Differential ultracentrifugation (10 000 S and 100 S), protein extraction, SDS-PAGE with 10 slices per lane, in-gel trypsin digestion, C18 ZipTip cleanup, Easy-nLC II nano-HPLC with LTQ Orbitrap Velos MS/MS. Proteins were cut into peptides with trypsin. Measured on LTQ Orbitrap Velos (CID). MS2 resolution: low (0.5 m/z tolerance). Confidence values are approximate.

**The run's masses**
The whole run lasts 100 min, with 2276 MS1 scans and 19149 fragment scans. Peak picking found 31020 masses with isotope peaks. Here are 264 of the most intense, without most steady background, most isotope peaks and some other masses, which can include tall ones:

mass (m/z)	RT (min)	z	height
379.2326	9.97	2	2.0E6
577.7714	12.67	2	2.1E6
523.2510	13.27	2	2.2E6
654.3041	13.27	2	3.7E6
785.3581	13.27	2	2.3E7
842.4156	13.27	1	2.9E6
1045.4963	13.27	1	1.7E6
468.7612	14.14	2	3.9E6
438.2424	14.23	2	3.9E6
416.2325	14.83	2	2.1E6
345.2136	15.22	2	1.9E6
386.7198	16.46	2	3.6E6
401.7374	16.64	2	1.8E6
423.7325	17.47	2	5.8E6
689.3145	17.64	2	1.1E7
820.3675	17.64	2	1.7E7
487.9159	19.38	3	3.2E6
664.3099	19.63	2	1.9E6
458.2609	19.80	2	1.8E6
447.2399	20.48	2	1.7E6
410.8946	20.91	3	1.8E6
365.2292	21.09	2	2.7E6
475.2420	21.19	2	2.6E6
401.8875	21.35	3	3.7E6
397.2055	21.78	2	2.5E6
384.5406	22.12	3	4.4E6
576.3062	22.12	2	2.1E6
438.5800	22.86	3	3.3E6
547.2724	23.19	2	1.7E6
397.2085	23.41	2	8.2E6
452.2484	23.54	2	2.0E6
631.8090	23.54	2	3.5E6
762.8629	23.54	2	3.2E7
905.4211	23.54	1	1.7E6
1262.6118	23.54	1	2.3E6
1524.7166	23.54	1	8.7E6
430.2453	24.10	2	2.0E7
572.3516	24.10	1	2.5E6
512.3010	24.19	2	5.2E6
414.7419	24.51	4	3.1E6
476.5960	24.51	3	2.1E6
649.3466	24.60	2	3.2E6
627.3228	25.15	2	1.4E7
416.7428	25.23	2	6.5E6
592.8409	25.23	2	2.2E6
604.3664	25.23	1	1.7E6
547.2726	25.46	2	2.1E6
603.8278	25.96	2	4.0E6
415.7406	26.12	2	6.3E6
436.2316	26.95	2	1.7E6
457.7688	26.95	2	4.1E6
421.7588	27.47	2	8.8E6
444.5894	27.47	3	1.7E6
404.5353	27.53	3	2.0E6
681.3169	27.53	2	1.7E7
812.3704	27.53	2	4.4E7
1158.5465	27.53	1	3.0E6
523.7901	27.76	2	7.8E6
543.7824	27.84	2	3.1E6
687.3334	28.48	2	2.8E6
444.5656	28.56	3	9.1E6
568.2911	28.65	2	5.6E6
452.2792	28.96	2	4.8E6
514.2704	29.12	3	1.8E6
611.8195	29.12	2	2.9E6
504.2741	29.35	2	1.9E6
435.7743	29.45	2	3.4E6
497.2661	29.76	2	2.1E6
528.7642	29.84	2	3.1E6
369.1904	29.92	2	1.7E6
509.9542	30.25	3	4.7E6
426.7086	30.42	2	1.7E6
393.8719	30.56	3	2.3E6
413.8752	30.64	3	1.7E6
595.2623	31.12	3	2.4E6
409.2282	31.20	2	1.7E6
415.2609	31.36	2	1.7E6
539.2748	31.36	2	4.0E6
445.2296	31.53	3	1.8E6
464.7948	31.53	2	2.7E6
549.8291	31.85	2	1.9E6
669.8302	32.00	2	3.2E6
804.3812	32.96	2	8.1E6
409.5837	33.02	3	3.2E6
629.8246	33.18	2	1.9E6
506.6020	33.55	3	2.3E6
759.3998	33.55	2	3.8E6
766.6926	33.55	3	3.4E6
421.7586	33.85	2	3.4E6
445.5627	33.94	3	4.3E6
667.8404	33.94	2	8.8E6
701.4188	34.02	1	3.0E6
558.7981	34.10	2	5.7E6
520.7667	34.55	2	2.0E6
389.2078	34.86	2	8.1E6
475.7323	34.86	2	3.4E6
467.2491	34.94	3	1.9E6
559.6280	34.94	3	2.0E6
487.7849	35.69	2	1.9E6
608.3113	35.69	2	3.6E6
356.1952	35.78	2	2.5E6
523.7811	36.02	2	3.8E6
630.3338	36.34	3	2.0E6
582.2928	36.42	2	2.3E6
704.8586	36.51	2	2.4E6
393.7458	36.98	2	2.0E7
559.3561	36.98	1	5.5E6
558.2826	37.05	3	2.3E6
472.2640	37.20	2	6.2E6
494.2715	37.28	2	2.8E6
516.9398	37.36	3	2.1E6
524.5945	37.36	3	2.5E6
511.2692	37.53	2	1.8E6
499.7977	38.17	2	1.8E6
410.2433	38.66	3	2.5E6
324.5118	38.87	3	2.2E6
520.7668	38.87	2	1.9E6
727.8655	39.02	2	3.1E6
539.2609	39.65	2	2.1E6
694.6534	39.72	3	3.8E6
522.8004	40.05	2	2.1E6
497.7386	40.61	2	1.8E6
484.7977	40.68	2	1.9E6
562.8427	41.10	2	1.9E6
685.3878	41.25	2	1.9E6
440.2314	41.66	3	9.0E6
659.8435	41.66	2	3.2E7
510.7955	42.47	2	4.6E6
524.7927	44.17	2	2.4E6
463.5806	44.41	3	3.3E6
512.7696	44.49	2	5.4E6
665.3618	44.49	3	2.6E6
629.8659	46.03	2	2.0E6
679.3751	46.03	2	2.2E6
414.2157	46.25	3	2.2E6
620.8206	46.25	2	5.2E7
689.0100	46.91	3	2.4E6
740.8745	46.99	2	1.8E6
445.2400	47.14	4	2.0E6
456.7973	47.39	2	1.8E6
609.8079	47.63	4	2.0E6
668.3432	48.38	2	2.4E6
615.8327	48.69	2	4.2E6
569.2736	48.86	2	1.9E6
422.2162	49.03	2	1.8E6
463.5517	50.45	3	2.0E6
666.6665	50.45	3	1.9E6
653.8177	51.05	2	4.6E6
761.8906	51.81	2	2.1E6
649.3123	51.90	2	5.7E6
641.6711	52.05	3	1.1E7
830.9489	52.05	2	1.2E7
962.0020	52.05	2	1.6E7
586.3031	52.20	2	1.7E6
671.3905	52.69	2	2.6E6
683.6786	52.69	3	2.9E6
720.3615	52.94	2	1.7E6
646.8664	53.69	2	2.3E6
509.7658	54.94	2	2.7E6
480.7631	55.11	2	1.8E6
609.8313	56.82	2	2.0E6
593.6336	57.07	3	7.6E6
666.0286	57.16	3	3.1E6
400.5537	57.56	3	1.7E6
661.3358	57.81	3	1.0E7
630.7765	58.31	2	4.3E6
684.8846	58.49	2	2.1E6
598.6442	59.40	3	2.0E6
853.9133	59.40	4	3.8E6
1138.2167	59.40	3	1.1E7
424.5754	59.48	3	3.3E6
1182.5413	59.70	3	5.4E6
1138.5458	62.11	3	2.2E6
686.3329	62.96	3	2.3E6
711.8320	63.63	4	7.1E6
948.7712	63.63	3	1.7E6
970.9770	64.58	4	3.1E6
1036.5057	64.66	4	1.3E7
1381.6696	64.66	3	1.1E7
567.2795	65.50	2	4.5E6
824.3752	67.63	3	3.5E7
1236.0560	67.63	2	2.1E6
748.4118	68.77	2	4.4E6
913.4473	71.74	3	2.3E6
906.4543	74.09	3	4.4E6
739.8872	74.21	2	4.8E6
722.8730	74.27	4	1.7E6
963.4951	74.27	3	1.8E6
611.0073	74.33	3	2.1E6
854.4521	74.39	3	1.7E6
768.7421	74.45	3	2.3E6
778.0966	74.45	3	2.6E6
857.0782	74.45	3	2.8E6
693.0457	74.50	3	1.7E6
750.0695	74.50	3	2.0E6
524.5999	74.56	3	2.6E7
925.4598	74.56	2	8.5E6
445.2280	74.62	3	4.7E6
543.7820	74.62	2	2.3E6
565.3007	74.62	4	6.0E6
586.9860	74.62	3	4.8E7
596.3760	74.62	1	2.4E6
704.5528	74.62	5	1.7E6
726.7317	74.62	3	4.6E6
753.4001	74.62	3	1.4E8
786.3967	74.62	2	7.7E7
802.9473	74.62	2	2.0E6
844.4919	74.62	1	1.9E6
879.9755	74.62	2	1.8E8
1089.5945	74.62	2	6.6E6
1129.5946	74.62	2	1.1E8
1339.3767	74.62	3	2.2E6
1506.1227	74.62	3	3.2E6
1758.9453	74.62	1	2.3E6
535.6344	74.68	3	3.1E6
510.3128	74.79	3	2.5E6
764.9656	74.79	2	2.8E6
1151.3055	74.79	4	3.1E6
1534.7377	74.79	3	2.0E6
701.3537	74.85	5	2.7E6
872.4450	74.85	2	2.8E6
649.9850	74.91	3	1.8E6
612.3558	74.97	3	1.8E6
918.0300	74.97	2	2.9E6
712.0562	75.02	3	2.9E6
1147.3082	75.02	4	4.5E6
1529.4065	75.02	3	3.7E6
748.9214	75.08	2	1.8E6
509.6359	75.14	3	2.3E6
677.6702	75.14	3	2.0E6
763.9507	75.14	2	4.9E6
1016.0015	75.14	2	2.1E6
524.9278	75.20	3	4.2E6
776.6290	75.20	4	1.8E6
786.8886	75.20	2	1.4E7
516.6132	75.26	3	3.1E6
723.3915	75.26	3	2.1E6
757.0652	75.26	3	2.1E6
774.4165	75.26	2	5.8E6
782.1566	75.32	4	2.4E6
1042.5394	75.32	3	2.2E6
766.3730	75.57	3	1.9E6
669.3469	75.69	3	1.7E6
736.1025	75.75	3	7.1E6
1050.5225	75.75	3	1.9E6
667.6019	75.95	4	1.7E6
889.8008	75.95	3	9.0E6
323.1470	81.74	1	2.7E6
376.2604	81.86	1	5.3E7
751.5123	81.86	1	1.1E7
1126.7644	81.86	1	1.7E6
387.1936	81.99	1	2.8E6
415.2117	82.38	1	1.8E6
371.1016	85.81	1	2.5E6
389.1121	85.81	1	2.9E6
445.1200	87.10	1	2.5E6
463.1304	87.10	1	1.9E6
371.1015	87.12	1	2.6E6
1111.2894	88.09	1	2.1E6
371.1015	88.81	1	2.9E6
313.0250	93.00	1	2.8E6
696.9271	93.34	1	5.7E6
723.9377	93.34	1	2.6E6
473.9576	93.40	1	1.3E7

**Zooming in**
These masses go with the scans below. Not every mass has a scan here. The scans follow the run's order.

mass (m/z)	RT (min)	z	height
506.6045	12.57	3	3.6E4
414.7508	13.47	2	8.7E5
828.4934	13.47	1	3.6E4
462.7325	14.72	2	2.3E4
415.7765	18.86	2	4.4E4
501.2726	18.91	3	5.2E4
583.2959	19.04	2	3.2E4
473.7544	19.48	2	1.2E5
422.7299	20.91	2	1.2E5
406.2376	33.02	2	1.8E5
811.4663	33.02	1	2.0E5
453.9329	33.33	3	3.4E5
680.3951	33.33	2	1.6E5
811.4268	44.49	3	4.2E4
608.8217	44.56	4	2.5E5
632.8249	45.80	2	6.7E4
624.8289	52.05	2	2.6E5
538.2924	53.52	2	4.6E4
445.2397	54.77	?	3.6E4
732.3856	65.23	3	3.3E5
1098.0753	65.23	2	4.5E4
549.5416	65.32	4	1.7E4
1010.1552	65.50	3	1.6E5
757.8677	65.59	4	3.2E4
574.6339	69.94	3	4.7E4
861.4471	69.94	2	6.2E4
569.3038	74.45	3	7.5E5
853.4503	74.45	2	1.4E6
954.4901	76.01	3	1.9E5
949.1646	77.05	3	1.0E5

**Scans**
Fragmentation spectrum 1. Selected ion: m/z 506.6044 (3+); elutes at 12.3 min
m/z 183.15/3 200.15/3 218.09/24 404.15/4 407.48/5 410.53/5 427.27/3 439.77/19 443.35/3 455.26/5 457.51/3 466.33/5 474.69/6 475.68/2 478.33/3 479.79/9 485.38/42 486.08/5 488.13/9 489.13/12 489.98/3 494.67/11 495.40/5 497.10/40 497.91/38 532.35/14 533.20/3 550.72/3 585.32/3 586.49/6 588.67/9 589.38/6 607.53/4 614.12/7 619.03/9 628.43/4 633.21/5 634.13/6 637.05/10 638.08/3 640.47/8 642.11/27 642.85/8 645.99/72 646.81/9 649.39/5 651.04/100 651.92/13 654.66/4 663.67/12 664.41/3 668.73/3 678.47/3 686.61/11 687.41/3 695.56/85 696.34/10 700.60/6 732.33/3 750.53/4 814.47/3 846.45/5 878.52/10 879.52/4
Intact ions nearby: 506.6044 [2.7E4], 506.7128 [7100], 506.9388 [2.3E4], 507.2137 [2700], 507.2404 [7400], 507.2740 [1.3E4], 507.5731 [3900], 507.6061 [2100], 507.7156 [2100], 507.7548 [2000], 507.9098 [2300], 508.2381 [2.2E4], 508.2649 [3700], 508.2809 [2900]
Fragment matches:
ion	m/z
y2 +AK	218.09
y8	878.52
y8++	439.77
y10++ +GK	532.35
y11++ +L	588.67
y12++ +N	645.99
y13++ +V	695.56
b4	455.26
b6 +GK	640.47
b11++	586.49
b12++ +E	651.04
y12-H2O++	637.05
b12-H2O++	642.11
b13++ or y13-H2O++	686.61
y8 iso1	879.52
Proposed sequence: KVNLGKPM(ox)SEAEAK
ID confidence: 0.99
Not ruled out: n/a

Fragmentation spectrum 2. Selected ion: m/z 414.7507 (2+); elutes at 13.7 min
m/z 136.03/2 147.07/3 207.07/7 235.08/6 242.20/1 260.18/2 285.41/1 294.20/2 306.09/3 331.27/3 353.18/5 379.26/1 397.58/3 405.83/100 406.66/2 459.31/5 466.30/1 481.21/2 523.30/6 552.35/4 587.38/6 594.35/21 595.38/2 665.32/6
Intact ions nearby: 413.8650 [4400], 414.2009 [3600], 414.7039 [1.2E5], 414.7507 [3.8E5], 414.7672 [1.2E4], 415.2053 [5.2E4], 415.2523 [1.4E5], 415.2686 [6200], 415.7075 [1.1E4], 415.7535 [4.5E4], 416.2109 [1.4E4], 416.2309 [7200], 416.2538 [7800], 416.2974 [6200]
Fragment matches:
ion	m/z
y1 +K	147.07
y2 +L	260.18
y3 +A	331.27
y4 +Q	459.31
y5 +Q	587.38
y5++	294.20
b3-NH3	353.18
b5-NH3	552.35
b6-NH3	665.32
p-H2O++	405.83
Proposed sequence: QIQQALK
ID confidence: 0.98
Not ruled out: n/a

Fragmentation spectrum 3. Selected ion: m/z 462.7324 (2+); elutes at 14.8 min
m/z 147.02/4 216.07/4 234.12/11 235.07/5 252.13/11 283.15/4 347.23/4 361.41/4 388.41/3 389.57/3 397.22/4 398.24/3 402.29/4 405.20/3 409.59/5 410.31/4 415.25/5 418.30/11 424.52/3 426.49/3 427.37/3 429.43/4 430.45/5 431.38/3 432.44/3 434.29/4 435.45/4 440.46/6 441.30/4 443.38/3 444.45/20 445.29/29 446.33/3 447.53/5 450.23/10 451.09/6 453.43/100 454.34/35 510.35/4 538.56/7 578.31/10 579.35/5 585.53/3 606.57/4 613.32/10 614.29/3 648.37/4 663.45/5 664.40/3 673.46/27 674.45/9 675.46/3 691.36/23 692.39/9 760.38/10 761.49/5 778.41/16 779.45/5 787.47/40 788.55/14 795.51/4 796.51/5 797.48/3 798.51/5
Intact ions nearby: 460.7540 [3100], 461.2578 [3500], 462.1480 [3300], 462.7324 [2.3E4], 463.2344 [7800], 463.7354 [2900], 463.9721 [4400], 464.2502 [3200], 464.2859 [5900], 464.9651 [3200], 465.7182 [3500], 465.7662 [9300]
Fragment matches:
ion	m/z
y3 +LSK	347.23
y4 +Y	510.35
y5 +Y	673.46
y6 +N	787.47
b2 +HN	252.13
b3 +Y	415.25
b4 +Y	578.31
b5 +L	691.36
b6 +S	778.41
b3-H2O	397.22
b6-H2O	760.38
b2-H2O or y2	234.12
p-H2O++	453.43
y5 iso1	674.45
b5 iso1	692.39
b6-H2O iso1	761.49
b6 iso1	779.45
y6 iso1	788.55
Proposed sequence: HNYYLSK
ID confidence: 0.99
Not ruled out: n/a

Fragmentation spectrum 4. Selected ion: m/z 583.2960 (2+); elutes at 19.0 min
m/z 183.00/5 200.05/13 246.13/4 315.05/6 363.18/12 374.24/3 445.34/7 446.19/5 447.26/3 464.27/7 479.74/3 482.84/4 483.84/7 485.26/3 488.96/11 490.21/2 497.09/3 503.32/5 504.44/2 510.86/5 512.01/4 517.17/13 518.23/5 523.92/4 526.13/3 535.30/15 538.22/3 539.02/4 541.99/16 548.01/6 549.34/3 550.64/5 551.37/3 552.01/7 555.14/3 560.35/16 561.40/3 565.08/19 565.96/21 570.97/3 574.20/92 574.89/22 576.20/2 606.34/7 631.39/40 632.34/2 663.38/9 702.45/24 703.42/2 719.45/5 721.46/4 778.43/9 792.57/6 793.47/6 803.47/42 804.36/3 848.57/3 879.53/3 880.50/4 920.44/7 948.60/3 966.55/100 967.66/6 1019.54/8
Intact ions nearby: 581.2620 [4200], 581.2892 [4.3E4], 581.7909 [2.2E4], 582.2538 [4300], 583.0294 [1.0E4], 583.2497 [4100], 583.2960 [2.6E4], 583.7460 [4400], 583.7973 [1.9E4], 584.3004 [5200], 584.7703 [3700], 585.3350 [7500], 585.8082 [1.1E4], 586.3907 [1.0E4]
Fragment matches:
ion	m/z
y2 +VK	246.13
y3 +Q	374.24
y4 +A	445.34
y5 +D	560.35
y6 +A	631.39
y7 +A	702.45
y8 +T	803.47
y9 +Y	966.55
b2 +AQ	200.05
b3 +Y	363.18
b4 +T	464.27
b5 +A	535.30
b6 +A	606.34
b7 +D	721.46
b9 +AQ	920.44
b10 +V	1019.54
y9-H2O	948.60
b5-H2O	517.17
p-H2O++	574.20
y5 iso1	561.40
y6 iso1	632.34
y8 iso1	804.36
y9 iso1	967.66
Proposed sequence: AQYTAADAQVK
ID confidence: 0.99
Not ruled out: n/a

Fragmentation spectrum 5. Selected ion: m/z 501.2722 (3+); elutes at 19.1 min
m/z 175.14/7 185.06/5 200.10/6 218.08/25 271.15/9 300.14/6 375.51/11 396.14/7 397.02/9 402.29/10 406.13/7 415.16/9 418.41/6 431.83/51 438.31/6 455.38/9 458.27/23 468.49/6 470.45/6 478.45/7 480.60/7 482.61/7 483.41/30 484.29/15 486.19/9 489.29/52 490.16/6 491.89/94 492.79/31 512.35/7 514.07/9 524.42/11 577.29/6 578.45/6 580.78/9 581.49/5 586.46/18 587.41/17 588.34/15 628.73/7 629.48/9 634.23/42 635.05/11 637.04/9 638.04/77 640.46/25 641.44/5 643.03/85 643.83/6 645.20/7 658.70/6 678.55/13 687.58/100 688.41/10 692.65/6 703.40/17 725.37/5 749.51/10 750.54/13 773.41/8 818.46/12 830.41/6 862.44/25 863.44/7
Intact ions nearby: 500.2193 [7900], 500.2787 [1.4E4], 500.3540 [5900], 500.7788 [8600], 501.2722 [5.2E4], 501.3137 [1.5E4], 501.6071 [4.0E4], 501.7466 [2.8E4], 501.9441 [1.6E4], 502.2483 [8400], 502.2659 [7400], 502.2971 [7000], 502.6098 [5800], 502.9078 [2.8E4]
Compared with scan 1, the neutral mass is about 16.00 Da lighter. The peaks in common include that scan's b4, b6 and y2. Moved by the same mass, divided by the ion's charge: scan 1's b11++ to 578.45, b12++ to 643.03, y8 to 862.44, y8++ to 431.83, y10++ to 524.42.
Fragment matches:
ion	m/z
y2 +AK	218.08
y4 +AE	418.41
y6 +SE	634.23
y8 +PM	862.44
y8++	431.83
y10++ +GK	524.42
y11++ +L	580.78
y12++ +N	638.04
y13++ +V	687.58
b4	455.38
b5 +G	512.35
b6 +K	640.46
b9++ +PMS	478.45
b11++ +EA	578.45
b12++ +E	643.03
b4-NH3	438.31
b13++ or y13-H2O++	678.55
y6 iso1	635.05
b6 iso1	641.44
y8 iso1	863.44
Proposed sequence: KVNLGKPMSEAEAK
ID confidence: 0.99
Not ruled out: n/a

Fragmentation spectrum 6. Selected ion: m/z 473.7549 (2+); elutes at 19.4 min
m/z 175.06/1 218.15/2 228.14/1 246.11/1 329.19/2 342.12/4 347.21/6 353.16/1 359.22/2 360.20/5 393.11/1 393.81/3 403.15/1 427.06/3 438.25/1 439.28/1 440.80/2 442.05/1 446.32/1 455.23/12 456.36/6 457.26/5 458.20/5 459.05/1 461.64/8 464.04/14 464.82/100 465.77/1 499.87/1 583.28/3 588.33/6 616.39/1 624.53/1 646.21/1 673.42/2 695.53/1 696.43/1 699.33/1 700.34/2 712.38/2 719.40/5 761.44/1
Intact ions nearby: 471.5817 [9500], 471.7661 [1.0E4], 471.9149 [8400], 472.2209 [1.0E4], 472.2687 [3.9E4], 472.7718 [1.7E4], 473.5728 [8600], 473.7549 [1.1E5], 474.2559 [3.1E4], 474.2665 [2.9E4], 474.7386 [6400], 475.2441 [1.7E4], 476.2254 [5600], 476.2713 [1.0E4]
Fragment matches:
ion	m/z
y3 +EAK	347.21
y5 +LQ	588.33
y6 +M	719.40
y6++	360.20
b3-NH3	342.12
b4-NH3	455.23
b5-NH3	583.28
p-H2O++	464.82
Proposed sequence: QVMLQEAK
ID confidence: 0.65
Not ruled out: something else 0.35

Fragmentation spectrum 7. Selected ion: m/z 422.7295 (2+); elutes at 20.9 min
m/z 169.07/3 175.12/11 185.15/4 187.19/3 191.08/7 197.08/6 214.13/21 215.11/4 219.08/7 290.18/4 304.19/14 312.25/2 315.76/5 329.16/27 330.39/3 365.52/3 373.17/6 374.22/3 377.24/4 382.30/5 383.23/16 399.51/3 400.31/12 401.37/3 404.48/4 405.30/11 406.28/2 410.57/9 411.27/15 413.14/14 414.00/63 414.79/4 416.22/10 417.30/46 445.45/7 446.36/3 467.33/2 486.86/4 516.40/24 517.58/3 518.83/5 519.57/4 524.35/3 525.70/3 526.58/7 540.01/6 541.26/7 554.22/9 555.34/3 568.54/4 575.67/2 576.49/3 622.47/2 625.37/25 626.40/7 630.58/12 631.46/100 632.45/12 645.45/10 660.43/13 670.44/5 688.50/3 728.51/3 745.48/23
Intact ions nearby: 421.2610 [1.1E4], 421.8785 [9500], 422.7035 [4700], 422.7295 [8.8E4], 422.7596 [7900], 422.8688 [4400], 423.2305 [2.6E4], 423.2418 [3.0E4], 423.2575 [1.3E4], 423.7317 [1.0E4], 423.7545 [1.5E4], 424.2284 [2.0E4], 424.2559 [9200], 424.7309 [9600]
Fragment matches:
ion	m/z
y1 +R	175.12
y2 +E	304.19
y3 +L	417.30
y4 +V	516.40
y5 +D	631.46
y6 +N	745.48
b2 +VN	214.13
b3 +D	329.16
b5 +VL	541.26
b6 +E	670.44
b2-NH3	197.08
b3-NH3	312.25
b4-NH3	411.27
b5-NH3	524.35
y3-NH3 or a4	400.31
p-H2O++	414.00
y4 iso1	517.58
y5 iso1	632.45
Proposed sequence: VNDVLER
ID confidence: 0.99
Not ruled out: n/a

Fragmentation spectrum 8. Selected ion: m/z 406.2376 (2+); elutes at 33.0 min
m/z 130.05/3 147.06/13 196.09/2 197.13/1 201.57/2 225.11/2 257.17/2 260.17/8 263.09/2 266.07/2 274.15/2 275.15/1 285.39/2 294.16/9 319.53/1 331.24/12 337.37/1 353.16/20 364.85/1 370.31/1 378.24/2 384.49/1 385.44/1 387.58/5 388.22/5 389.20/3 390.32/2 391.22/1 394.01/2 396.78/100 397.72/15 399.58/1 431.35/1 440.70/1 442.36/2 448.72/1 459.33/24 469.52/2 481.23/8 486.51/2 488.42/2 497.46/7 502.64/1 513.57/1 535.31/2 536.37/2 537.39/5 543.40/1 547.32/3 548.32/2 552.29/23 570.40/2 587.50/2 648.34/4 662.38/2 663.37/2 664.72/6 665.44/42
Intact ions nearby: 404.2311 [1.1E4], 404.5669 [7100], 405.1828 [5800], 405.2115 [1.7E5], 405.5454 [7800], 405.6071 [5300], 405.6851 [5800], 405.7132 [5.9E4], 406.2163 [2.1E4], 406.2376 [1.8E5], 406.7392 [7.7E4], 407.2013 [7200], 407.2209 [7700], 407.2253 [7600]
Compared with scan 2, this peptide measures about 17.03 Da lighter. Shared peaks include that scan's y1, y2, y3, y4 and y5++.
Fragment matches:
ion	m/z
y1 +K	147.06
y2 +L	260.17
y3 +A	331.24
y4 +Q	459.33
y5++ +Q	294.16
b2 +(pyro)-QI	225.11
b3 +Q	353.16
b4 +Q	481.23
b5 +A	552.29
b6 +L	665.44
y1-NH3	130.05
y5-NH3	570.40
b6-NH3	648.34
p-H2O++	396.78
Proposed sequence: (pyro)-QIQQALK
ID confidence: 0.98
Not ruled out: n/a

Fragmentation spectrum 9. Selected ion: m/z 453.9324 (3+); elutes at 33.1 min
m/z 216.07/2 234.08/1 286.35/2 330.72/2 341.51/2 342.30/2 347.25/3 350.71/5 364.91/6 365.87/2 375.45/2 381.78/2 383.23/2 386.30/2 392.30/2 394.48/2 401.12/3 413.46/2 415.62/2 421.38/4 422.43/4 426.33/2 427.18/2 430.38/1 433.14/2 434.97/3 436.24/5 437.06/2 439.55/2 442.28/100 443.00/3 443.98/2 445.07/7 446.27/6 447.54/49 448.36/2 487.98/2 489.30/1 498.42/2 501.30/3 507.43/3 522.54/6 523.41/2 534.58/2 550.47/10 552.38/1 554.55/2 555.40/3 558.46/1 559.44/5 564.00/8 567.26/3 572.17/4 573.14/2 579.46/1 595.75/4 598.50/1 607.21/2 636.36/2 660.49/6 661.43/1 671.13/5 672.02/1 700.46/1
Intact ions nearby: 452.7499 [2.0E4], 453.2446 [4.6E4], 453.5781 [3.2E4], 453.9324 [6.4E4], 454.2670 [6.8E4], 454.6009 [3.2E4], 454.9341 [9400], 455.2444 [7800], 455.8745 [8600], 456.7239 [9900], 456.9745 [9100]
Fragment matches:
ion	m/z
y3 +ISK	347.25
y5 +LV	559.44
y6 +T	660.49
b4	386.30
b5 +D	501.30
b7++ +AQ	350.71
b10++ +TLV	507.43
y6 iso1	661.43
Proposed sequence: SKGLDAQTLVISK
ID confidence: 0.99
Not ruled out: n/a

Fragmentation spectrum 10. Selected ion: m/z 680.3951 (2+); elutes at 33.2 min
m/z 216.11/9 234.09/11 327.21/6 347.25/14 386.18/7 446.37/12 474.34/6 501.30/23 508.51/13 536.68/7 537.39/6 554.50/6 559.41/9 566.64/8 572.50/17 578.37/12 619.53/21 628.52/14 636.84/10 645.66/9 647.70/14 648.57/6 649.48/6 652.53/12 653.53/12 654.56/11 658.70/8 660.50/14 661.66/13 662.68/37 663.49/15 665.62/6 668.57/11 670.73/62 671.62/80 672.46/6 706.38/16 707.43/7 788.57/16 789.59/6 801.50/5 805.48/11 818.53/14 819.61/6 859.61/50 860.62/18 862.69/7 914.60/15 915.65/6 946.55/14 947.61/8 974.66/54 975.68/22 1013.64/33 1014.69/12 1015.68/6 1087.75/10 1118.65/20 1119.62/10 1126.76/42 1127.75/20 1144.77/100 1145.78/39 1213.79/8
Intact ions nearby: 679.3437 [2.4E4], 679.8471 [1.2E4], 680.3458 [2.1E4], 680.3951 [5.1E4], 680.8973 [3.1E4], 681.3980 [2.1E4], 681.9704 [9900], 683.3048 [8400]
The same neutral mass as scan 9, in a different charge state and at about the same time. Shared peaks include scan 9's b5, y3, y5 and y6.
Fragment matches:
ion	m/z
y2 +SK	234.09
y3 +I	347.25
y4 +V	446.37
y5 +L	559.41
y6 +T	660.50
y7 +Q	788.57
y8 +A	859.61
y9 +D	974.66
y10 +L	1087.75
y11 +G	1144.77
b2 +SK	216.11
b5 +GLD	501.30
b6 +A	572.50
b8 +QT	801.50
b9 +L	914.60
b10 +V	1013.64
b11 +I	1126.76
b12 +S	1213.79
b6-H2O	554.50
p-H2O++	671.62
y7 iso1	789.59
y8 iso1	860.62
b9 iso1	915.65
y9 iso1	975.68
b10 iso1	1014.69
y11 iso1	1145.78
Proposed sequence: SKGLDAQTLVISK
ID confidence: 0.99
Not ruled out: n/a

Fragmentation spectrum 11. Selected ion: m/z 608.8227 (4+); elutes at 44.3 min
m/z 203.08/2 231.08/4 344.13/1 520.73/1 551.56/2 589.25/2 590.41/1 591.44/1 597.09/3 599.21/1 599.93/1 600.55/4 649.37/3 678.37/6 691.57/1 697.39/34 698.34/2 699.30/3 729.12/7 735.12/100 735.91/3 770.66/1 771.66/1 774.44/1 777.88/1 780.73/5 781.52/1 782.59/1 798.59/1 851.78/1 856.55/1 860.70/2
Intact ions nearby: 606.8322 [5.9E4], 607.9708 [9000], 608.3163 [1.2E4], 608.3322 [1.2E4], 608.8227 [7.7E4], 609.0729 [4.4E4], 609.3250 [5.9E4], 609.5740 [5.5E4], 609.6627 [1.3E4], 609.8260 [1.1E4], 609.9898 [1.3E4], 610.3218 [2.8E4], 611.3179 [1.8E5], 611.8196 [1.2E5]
Fragment matches:
ion	m/z
y5	600.55
y13++	699.30
y14++ +Y	780.73
y18+++	649.37
y19+++ +S	678.37
y20+++ +G	697.39
y21+++ +L	735.12
b2 +TE	231.08
b12++	597.09
Proposed sequence: TELGSDGNVYGVKDQVGIPLDKK
ID confidence: 0.99
Not ruled out: n/a

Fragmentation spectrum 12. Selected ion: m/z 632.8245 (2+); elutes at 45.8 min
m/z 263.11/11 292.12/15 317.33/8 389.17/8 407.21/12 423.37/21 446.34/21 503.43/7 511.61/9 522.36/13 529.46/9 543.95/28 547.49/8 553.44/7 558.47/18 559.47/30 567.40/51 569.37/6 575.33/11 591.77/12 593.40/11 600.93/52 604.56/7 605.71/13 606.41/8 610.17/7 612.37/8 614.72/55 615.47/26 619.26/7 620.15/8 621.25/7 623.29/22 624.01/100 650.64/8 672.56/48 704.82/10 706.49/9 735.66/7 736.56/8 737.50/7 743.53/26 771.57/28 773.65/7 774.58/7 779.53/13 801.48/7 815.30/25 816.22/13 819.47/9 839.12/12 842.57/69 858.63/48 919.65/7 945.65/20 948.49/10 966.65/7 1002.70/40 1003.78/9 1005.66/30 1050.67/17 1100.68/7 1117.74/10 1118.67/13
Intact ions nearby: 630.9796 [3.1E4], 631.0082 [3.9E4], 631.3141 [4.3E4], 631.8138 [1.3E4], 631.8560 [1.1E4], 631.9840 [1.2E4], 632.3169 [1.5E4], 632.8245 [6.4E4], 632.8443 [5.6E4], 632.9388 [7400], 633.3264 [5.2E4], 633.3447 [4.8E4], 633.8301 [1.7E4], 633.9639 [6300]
Fragment matches:
ion	m/z
y3 +AVK	317.33
y4 +E	446.34
y5 +L	559.47
y6 +L	672.56
y7 +V	771.57
y8 +S	858.63
y9 +S	945.65
y10 +G	1002.70
y11 +N(deam)	1117.74
b2 +M(ox)N(deam)	263.11
b4 +GS	407.21
b6 +SV	593.40
b7 +L	706.49
b8 +L	819.47
b9 +E	948.49
b11 +AV	1118.67
b4-H2O	389.17
b6-H2O	575.33
b8-H2O	801.48
a3	292.12
p-H2O++	624.01
y10 iso1	1003.78
Proposed sequence: M(ox)N(deam)GSSVLLEAVK
ID confidence: 0.99
Not ruled out: n/a

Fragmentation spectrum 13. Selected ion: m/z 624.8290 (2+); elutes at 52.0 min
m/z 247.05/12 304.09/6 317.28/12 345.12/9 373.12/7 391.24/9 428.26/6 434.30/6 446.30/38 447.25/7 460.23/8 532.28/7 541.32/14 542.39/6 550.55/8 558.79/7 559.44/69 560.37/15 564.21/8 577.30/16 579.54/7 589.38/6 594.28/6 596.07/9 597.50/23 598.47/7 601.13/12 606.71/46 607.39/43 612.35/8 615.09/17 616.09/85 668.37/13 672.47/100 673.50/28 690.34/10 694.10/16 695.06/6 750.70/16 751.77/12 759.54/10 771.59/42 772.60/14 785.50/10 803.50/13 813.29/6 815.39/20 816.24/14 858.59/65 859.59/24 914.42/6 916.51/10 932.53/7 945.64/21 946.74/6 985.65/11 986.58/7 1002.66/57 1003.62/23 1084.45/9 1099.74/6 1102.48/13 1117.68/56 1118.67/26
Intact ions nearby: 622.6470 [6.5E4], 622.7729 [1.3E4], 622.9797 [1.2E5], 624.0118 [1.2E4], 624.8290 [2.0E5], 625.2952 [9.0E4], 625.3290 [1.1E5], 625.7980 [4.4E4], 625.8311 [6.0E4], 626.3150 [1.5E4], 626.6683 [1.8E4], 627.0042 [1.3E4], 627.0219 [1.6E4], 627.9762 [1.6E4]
Against scan 12, the neutral mass is about 15.99 Da lighter. Recurring here: that scan's y4, y5, y6, y7, y8, y9, y10 and y11. Shifted by that mass: that scan's b2 to 247.05, b4 to 391.24, b6 to 577.30, b7 to 690.34, b8 to 803.50.
Fragment matches:
ion	m/z
y3 +AVK	317.28
y4 +E	446.30
y5 +L	559.44
y6 +L	672.47
y7 +V	771.59
y8 +S	858.59
y9 +S	945.64
y10 +G	1002.66
y11 +N(deam)	1117.68
b2 +MN(deam)	247.05
b3 +G	304.09
b4 +S	391.24
b6 +SV	577.30
b7 +L	690.34
b8 +L	803.50
b9 +E	932.53
b11 +AV	1102.48
y4-H2O	428.26
y5-H2O	541.32
y11-H2O	1099.74
b4-H2O	373.12
b5-H2O	460.23
b8-H2O	785.50
b9-H2O	914.42
p-H2O++	616.09
y4 iso1	447.25
y5 iso1	560.37
y6 iso1	673.50
y7 iso1	772.60
y8 iso1	859.59
y9 iso1	946.74
y11 iso1	1118.67
Proposed sequence: MN(deam)GSSVLLEAVK
ID confidence: 0.95
Not ruled out: n/a

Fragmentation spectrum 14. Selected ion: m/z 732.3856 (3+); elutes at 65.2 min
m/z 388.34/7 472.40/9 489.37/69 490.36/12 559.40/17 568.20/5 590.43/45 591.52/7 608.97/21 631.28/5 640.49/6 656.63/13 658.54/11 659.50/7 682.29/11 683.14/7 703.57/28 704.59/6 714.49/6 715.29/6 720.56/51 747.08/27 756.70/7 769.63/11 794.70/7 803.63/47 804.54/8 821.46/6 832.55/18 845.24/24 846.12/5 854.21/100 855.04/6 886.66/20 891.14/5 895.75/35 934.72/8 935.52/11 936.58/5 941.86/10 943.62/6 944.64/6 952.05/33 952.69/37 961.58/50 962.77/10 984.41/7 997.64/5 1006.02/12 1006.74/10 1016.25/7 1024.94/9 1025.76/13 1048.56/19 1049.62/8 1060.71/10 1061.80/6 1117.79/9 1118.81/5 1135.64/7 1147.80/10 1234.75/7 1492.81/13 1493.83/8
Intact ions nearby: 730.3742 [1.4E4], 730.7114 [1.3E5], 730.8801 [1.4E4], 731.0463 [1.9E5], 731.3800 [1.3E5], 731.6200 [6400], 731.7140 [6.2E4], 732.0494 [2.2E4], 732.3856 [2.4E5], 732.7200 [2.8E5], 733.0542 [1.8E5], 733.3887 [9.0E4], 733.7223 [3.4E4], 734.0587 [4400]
Fragment matches:
ion	m/z
y3 +LQK	388.34
y4 +T	489.37
y5 +T	590.43
y6 +I	703.57
y7 +E	832.55
y8 +E	961.58
y9 +V	1060.71
y10 +S	1147.80
y13++ +YNL	769.63
y16++ +GSV	891.14
y17++ +T	941.86
y18++ +E	1006.02
b7	658.54
b8 +Y	821.46
b9 +N	935.52
b10 +L	1048.56
b11 +S	1135.64
b12 +V	1234.75
b13++ +E	682.29
b14 +E	1492.81
b14++	747.08
b15++ +I	803.63
b16++ +T	854.21
b19++ +TLQ	1024.94
y8-H2O	943.62
b7-H2O	640.49
b12-H2O++	608.97
b15-H2O++	794.70
b16-H2O++	845.24
b17-H2O++	895.75
b18-H2O++	952.05
b19-H2O++	1016.25
b6 or b11-H2O++	559.40
y4 iso1	490.36
y5 iso1	591.52
y6 iso1	704.59
b9 iso1	936.58
y8 iso1	962.77
b10 iso1	1049.62
y9 iso1	1061.80
b14 iso1	1493.83
Proposed sequence: IAETGSVYNLSVEEITTLQK
ID confidence: 0.99
Not ruled out: n/a

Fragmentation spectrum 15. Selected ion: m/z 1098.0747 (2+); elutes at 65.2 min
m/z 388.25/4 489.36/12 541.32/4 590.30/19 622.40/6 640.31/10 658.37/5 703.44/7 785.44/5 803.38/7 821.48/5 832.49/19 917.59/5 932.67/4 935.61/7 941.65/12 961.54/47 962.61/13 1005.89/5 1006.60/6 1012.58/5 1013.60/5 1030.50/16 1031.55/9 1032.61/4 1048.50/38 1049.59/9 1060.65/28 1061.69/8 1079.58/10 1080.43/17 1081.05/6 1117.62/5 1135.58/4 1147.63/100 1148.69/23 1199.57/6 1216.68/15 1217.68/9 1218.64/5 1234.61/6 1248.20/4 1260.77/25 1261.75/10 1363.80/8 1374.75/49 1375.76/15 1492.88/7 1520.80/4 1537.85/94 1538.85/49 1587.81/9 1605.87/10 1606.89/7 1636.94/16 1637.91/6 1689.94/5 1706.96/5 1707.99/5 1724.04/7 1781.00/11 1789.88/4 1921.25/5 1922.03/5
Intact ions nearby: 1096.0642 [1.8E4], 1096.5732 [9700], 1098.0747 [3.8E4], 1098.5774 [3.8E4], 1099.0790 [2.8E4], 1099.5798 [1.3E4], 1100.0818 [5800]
The same neutral mass as scan 14, in a different charge state and at about the same time. Shared peaks include scan 14's y4, y5, y6, y7, y8, y9, y10 and y17++.
Fragment matches:
ion	m/z
y3 +LQK	388.25
y4 +T	489.36
y5 +T	590.30
y6 +I	703.44
y7 +E	832.49
y8 +E	961.54
y9 +V	1060.65
y10 +S	1147.63
y11 +L	1260.77
y12 +N	1374.75
y13 +Y	1537.85
y14 +V	1636.94
y15 +S	1724.04
y16 +G	1781.00
y17++ +T	941.65
b7	658.37
b8 +Y	821.48
b9 +N	935.61
b10 +L	1048.50
b11 +S	1135.58
b12 +V	1234.61
b13 +E	1363.80
b14 +E	1492.88
b15 +I	1605.87
y13-NH3	1520.80
y17-H2O++	932.67
b6-H2O	541.32
b7-H2O	640.31
b8-H2O	803.38
b9-H2O	917.59
b10-H2O	1030.50
b11-H2O	1117.62
b12-H2O	1216.68
b15-H2O	1587.81
b16-NH3	1689.94
b17-H2O	1789.88
y8 iso1	962.61
b10 iso1	1049.59
y9 iso1	1061.69
y10 iso1	1148.69
y11 iso1	1261.75
y12 iso1	1375.76
y13 iso1	1538.85
b15 iso1	1606.89
y14 iso1	1637.91
Proposed sequence: IAETGSVYNLSVEEITTLQK
ID confidence: 0.99
Not ruled out: n/a

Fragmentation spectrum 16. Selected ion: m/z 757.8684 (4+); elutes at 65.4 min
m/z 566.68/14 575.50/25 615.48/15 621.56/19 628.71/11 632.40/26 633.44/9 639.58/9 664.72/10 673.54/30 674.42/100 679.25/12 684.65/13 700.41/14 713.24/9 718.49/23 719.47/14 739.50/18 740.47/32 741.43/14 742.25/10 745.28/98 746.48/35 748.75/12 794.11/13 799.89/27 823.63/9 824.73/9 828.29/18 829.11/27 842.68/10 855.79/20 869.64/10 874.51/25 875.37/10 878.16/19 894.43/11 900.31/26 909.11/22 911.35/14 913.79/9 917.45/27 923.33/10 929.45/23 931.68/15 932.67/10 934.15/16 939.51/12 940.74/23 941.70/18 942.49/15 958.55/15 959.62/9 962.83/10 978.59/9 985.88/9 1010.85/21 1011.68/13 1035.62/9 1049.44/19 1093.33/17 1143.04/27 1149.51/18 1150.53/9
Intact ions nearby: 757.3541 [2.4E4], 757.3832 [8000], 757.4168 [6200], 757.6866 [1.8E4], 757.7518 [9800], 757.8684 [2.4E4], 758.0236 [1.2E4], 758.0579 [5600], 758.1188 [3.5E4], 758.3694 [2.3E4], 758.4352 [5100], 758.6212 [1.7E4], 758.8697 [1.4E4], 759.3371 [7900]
Fragment matches:
ion	m/z
y6	632.40
y7 +L	745.28
y9 +NV	958.55
y15++	842.68
y17++ +PV	940.74
b10	1149.51
b10++	575.50
b12++ +PV	673.54
b15++ +YFV	878.16
y6 iso1	633.44
y9 iso1	959.62
b10 iso1	1150.53
Proposed sequence: IDDRYDAEGNPVYFVQSTNVLSVDSPK
ID confidence: 0.99
Not ruled out: n/a

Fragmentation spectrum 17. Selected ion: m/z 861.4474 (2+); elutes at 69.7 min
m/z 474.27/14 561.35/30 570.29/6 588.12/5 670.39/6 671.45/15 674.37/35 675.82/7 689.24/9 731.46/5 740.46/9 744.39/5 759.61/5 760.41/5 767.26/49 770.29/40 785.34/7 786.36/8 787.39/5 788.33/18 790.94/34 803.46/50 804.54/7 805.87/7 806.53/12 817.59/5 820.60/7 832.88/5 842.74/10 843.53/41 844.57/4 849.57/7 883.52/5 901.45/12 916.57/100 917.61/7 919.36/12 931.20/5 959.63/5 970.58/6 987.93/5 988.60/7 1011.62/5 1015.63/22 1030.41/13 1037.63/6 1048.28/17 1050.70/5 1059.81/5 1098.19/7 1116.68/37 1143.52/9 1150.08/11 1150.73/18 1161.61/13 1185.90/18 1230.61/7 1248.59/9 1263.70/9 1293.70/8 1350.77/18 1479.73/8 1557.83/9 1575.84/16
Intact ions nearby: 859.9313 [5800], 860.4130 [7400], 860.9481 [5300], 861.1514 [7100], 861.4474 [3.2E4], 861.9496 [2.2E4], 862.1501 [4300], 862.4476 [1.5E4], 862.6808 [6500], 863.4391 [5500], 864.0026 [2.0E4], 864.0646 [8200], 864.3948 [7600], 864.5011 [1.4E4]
Fragment matches:
ion	m/z
y4	474.27
y5 +S	561.35
y6 +L	674.37
y7 +E	803.46
y8 +L	916.57
y9 +V	1015.63
y10 +T	1116.68
y11 +M(ox)	1263.70
y12 +S	1350.77
y12++	675.82
y13 +E	1479.73
y13++	740.46
b8	919.36
b10 +EL	1161.61
b11 +S	1248.59
b14 +DLV	1575.84
y7-NH3	786.36
b5-H2O	588.12
b6-H2O	689.24
b7-H2O	788.33
b8-H2O	901.45
b9-H2O	1030.41
b10-H2O	1143.52
b11-H2O	1230.61
b14-H2O	1557.83
y7-NH3 iso1	787.39
y7 iso1	804.54
y8 iso1	917.61
Proposed sequence: EIESM(ox)TVLELSDLVK
ID confidence: 0.99
Not ruled out: n/a

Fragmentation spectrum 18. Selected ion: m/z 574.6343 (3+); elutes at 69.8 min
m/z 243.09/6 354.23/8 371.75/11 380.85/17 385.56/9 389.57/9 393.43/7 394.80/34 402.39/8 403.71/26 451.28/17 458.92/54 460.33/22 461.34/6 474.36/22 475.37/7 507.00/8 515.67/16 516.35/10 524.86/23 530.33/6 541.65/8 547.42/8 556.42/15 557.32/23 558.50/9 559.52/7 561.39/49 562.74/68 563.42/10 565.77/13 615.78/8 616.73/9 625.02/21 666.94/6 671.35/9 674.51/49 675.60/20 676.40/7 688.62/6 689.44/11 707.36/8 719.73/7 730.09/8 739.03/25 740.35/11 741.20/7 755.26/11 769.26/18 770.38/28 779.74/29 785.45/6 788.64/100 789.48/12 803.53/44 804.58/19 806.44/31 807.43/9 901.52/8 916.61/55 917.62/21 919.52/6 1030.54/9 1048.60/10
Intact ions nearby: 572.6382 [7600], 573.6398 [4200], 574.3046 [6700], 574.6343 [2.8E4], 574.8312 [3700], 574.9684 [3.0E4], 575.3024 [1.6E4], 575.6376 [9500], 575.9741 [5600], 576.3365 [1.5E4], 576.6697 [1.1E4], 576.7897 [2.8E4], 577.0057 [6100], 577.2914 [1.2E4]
Same neutral mass as scan 17, in a different charge state and at about the same time. Recurring here: that scan's b8, y4, y5, y6, y7, y8 and y13++.
Fragment matches:
ion	m/z
y4	474.36
y5 +S	561.39
y6 +L	674.51
y7 +E	803.53
y7++	402.39
y8 +L	916.61
y8++	458.92
y13++	740.35
b2 +EI	243.09
b6	707.36
b7 +V	806.44
b7++	403.71
b8 +L	919.52
b8++	460.33
b9 +E	1048.60
b9++	524.86
b11++ +LS	625.02
b13++ +DL	739.03
b14++ +V	788.64
y7-H2O	785.45
y7-H2O++	393.43
y12-H2O++	666.94
b6-H2O	689.44
b7-H2O++	394.80
b8-H2O	901.52
b8-H2O++	451.28
b9-H2O	1030.54
b11-H2O++	615.78
b13-H2O++	730.09
y4 iso1	475.37
y6 iso1	675.60
y7 iso1	804.58
b7 iso1	807.43
y8 iso1	917.62
Proposed sequence: EIESM(ox)TVLELSDLVK
ID confidence: 0.99
Not ruled out: n/a

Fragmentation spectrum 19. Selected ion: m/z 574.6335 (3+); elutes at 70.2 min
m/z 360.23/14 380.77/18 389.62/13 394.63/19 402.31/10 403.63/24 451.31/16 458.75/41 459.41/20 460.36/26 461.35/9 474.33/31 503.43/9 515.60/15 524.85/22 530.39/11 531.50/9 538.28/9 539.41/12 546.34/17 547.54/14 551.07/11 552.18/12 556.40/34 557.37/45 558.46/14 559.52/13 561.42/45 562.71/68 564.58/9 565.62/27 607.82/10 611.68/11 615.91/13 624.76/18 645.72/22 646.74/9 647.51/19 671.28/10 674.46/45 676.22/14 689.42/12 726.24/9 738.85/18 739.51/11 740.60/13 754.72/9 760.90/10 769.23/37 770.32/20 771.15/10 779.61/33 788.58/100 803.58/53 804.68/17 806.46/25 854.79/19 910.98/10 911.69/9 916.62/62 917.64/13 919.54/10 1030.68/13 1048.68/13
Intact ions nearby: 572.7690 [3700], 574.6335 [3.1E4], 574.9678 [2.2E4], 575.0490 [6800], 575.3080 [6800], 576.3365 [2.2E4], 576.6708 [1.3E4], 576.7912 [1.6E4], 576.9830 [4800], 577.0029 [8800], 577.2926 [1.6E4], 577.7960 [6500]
The same neutral mass as scan 17, in a different charge state and at about the same time. The peaks in common include that scan's b8, y4, y5, y6, y7, y8, y12++ and y13++.
Fragment matches:
ion	m/z
y4	474.33
y5 +S	561.42
y6 +L	674.46
y7 +E	803.58
y7++	402.31
y8 +L	916.62
y8++	458.75
y12++	676.22
y13++ +E	740.60
b7	806.46
b8 +L	919.54
b8++	460.36
b9++ +E	524.85
b13++	738.85
b14++ +V	788.58
b14-H2O++	779.61
y7 iso1	804.68
y8 iso1	917.64
Proposed sequence: EIESM(ox)TVLELSDLVK
ID confidence: 0.99
Not ruled out: n/a

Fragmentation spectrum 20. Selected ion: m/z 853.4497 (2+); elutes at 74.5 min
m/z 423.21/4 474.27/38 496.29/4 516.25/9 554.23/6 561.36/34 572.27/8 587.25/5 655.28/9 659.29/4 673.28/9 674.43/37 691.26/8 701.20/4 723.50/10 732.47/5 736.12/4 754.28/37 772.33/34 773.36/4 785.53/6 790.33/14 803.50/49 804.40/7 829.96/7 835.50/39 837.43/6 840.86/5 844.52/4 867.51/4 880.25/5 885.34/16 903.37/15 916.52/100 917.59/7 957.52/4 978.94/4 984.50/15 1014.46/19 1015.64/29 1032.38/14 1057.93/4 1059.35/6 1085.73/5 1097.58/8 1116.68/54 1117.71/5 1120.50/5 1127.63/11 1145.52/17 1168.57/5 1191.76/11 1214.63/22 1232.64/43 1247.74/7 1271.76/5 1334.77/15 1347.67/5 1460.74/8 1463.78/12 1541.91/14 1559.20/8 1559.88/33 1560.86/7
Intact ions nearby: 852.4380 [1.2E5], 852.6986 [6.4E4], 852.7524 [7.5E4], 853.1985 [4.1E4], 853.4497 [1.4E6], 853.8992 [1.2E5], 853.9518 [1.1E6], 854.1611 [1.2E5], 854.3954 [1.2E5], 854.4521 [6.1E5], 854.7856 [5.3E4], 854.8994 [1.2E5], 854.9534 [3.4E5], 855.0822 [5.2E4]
Compared with scan 19, the neutral mass is about 15.99 Da lighter. Shared peaks include that scan's y4, y5, y6, y7 and y8. Shifted by that mass, divided by the ion's charge: scan 19's b7 to 790.33, b8 to 903.37, y13++ to 732.47.
Fragment matches:
ion	m/z
y4	474.27
y5 +S	561.36
y6 +L	674.43
y7 +E	803.50
y8 +L	916.52
y9 +V	1015.64
y10 +T	1116.68
y11 +M	1247.74
y12 +S	1334.77
y13 +E	1463.78
y13++	732.47
b6	691.26
b7 +V	790.33
b8 +L	903.37
b9 +E	1032.38
b10 +L	1145.52
b11 +S	1232.64
b12 +D	1347.67
b13 +L	1460.74
b14 +V	1559.88
y7-H2O	785.53
y13-H2O++	723.50
b5-H2O	572.27
b6-H2O	673.28
b7-H2O	772.33
b8-H2O	885.34
b9-H2O	1014.46
b10-H2O	1127.63
b11-H2O	1214.63
b14-H2O	1541.91
p-H2O++	844.52
b7-H2O iso1	773.36
y7 iso1	804.40
y8 iso1	917.59
y10 iso1	1117.71
b14 iso1	1560.86
Proposed sequence: EIESMTVLELSDLVK
ID confidence: 0.99
Not ruled out: n/a

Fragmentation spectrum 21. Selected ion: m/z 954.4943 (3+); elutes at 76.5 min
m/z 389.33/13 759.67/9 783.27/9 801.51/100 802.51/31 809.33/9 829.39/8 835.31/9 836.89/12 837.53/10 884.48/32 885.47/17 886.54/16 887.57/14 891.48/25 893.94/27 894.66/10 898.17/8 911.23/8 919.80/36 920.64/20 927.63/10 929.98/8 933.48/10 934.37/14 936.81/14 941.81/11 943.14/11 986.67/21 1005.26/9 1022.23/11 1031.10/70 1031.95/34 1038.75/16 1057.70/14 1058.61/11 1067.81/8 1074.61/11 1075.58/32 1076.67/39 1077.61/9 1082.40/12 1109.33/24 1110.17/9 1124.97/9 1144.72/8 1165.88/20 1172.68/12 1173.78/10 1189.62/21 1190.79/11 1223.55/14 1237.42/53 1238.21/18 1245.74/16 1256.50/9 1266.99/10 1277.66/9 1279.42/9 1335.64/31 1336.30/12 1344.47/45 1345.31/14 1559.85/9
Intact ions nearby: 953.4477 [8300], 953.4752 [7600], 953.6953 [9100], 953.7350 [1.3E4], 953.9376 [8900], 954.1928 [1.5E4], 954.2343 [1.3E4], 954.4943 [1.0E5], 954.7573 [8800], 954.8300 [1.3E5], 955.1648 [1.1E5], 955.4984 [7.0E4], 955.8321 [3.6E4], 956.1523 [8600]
Fragment matches:
ion	m/z
y3 +TLR	389.33
y6 +PEW	801.51
y8 +QM(ox)	1076.67
y9 +L	1189.62
y12++ +SQL	759.67
y13++ +V	809.33
y18++	1067.81
y20++ +PV	1165.88
y21++ +D	1223.55
y22++ +S	1266.99
b8	891.48
b10 +AI	1075.58
b12 +GI	1245.74
b15 +VSQ	1559.85
b16++ +L	836.89
b19++ +LQM(ox)	1031.10
b22++ +PEW	1237.42
b24++ +TL	1344.47
y9-NH3	1172.68
b17-H2O++	884.48
b19-H2O++	1022.23
y15++ or b17++	893.94
y6 iso1	802.51
y8 iso1	1077.61
y9-NH3 iso1	1173.78
y9 iso1	1190.79
Proposed sequence: ISESDPVYAIGIVSQLLQM(ox)PEWTLR
ID confidence: 0.99
Not ruled out: n/a

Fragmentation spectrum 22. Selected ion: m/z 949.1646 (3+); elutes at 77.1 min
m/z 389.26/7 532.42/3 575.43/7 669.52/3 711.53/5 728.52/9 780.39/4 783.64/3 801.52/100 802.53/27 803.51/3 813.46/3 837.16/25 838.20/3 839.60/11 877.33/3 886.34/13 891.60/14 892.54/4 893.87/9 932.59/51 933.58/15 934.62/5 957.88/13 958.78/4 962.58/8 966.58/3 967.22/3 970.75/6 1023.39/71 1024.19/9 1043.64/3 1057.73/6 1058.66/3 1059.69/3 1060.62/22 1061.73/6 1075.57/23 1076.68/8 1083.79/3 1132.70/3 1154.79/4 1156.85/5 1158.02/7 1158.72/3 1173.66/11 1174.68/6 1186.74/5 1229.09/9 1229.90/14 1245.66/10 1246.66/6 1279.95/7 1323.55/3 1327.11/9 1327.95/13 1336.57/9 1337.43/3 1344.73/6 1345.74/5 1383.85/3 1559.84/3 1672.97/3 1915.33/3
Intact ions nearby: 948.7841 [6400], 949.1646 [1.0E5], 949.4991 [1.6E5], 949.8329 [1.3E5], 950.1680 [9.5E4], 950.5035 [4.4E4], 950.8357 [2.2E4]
Compared with scan 21, the neutral mass is about 15.99 Da lighter. The peaks in common include that scan's b8, b10, b12, b15, b16++ and y6. Shifted by that mass, divided by the ion's charge: that scan's b19++ to 1023.39, b22++ to 1229.09, b24++ to 1336.57, y8 to 1060.62, y9 to 1173.66.
Fragment matches:
ion	m/z
y4	575.43
y6 +PE	801.52
y7 +M	932.59
y8 +Q	1060.62
y9 +L	1173.66
y15++	886.34
y18++ +YAI	1059.69
y23++	1323.55
b5	532.42
b7 +PV	728.52
b8 +Y	891.60
b9 +A	962.58
b10 +I	1075.57
b11 +G	1132.70
b12 +I	1245.66
b13 +V	1344.73
b15 +SQ	1559.84
b15++	780.39
b16 +L	1672.97
b16++	837.16
b17++ +L	893.87
b18++ +Q	957.88
b19++ +M	1023.39
b22++ +PEW	1229.09
b23++ +T	1279.95
b24++ +L	1336.57
y8-NH3	1043.64
y6 iso1	802.53
b8 iso1	892.54
y7 iso1	933.58
y8 iso1	1061.73
b10 iso1	1076.68
y9 iso1	1174.68
b12 iso1	1246.66
b13 iso1	1345.74
Proposed sequence: ISESDPVYAIGIVSQLLQMPEWTLR
ID confidence: 0.99
Not ruled out: n/a

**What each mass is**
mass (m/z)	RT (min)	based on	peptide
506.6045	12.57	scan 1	KVNLGKPM(ox)SEAEAK
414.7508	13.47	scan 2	QIQQALK
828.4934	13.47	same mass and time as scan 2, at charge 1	QIQQALK
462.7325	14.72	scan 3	HNYYLSK
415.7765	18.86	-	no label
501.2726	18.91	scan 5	KVNLGKPMSEAEAK
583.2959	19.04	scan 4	AQYTAADAQVK
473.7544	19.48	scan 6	QVMLQEAK (uncertain)
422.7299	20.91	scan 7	VNDVLER
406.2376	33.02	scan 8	(pyro)-QIQQALK
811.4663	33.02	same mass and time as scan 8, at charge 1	(pyro)-QIQQALK
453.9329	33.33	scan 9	SKGLDAQTLVISK
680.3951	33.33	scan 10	SKGLDAQTLVISK
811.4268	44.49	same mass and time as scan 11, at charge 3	TELGSDGNVYGVKDQVGIPLDKK
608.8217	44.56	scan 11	TELGSDGNVYGVKDQVGIPLDKK
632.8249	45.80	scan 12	M(ox)N(deam)GSSVLLEAVK
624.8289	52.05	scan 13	MN(deam)GSSVLLEAVK
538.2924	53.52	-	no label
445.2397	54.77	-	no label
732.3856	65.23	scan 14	IAETGSVYNLSVEEITTLQK
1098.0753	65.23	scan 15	IAETGSVYNLSVEEITTLQK
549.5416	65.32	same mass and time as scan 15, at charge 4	IAETGSVYNLSVEEITTLQK
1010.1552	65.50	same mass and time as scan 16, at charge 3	IDDRYDAEGNPVYFVQSTNVLSVDSPK
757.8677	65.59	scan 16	IDDRYDAEGNPVYFVQSTNVLSVDSPK
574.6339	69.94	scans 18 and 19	EIESM(ox)TVLELSDLVK
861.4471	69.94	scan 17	EIESM(ox)TVLELSDLVK
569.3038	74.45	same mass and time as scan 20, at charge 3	EIESMTVLELSDLVK
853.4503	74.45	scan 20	EIESMTVLELSDLVK
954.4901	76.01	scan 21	ISESDPVYAIGIVSQLLQM(ox)PEWTLR
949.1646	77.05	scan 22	ISESDPVYAIGIVSQLLQMPEWTLR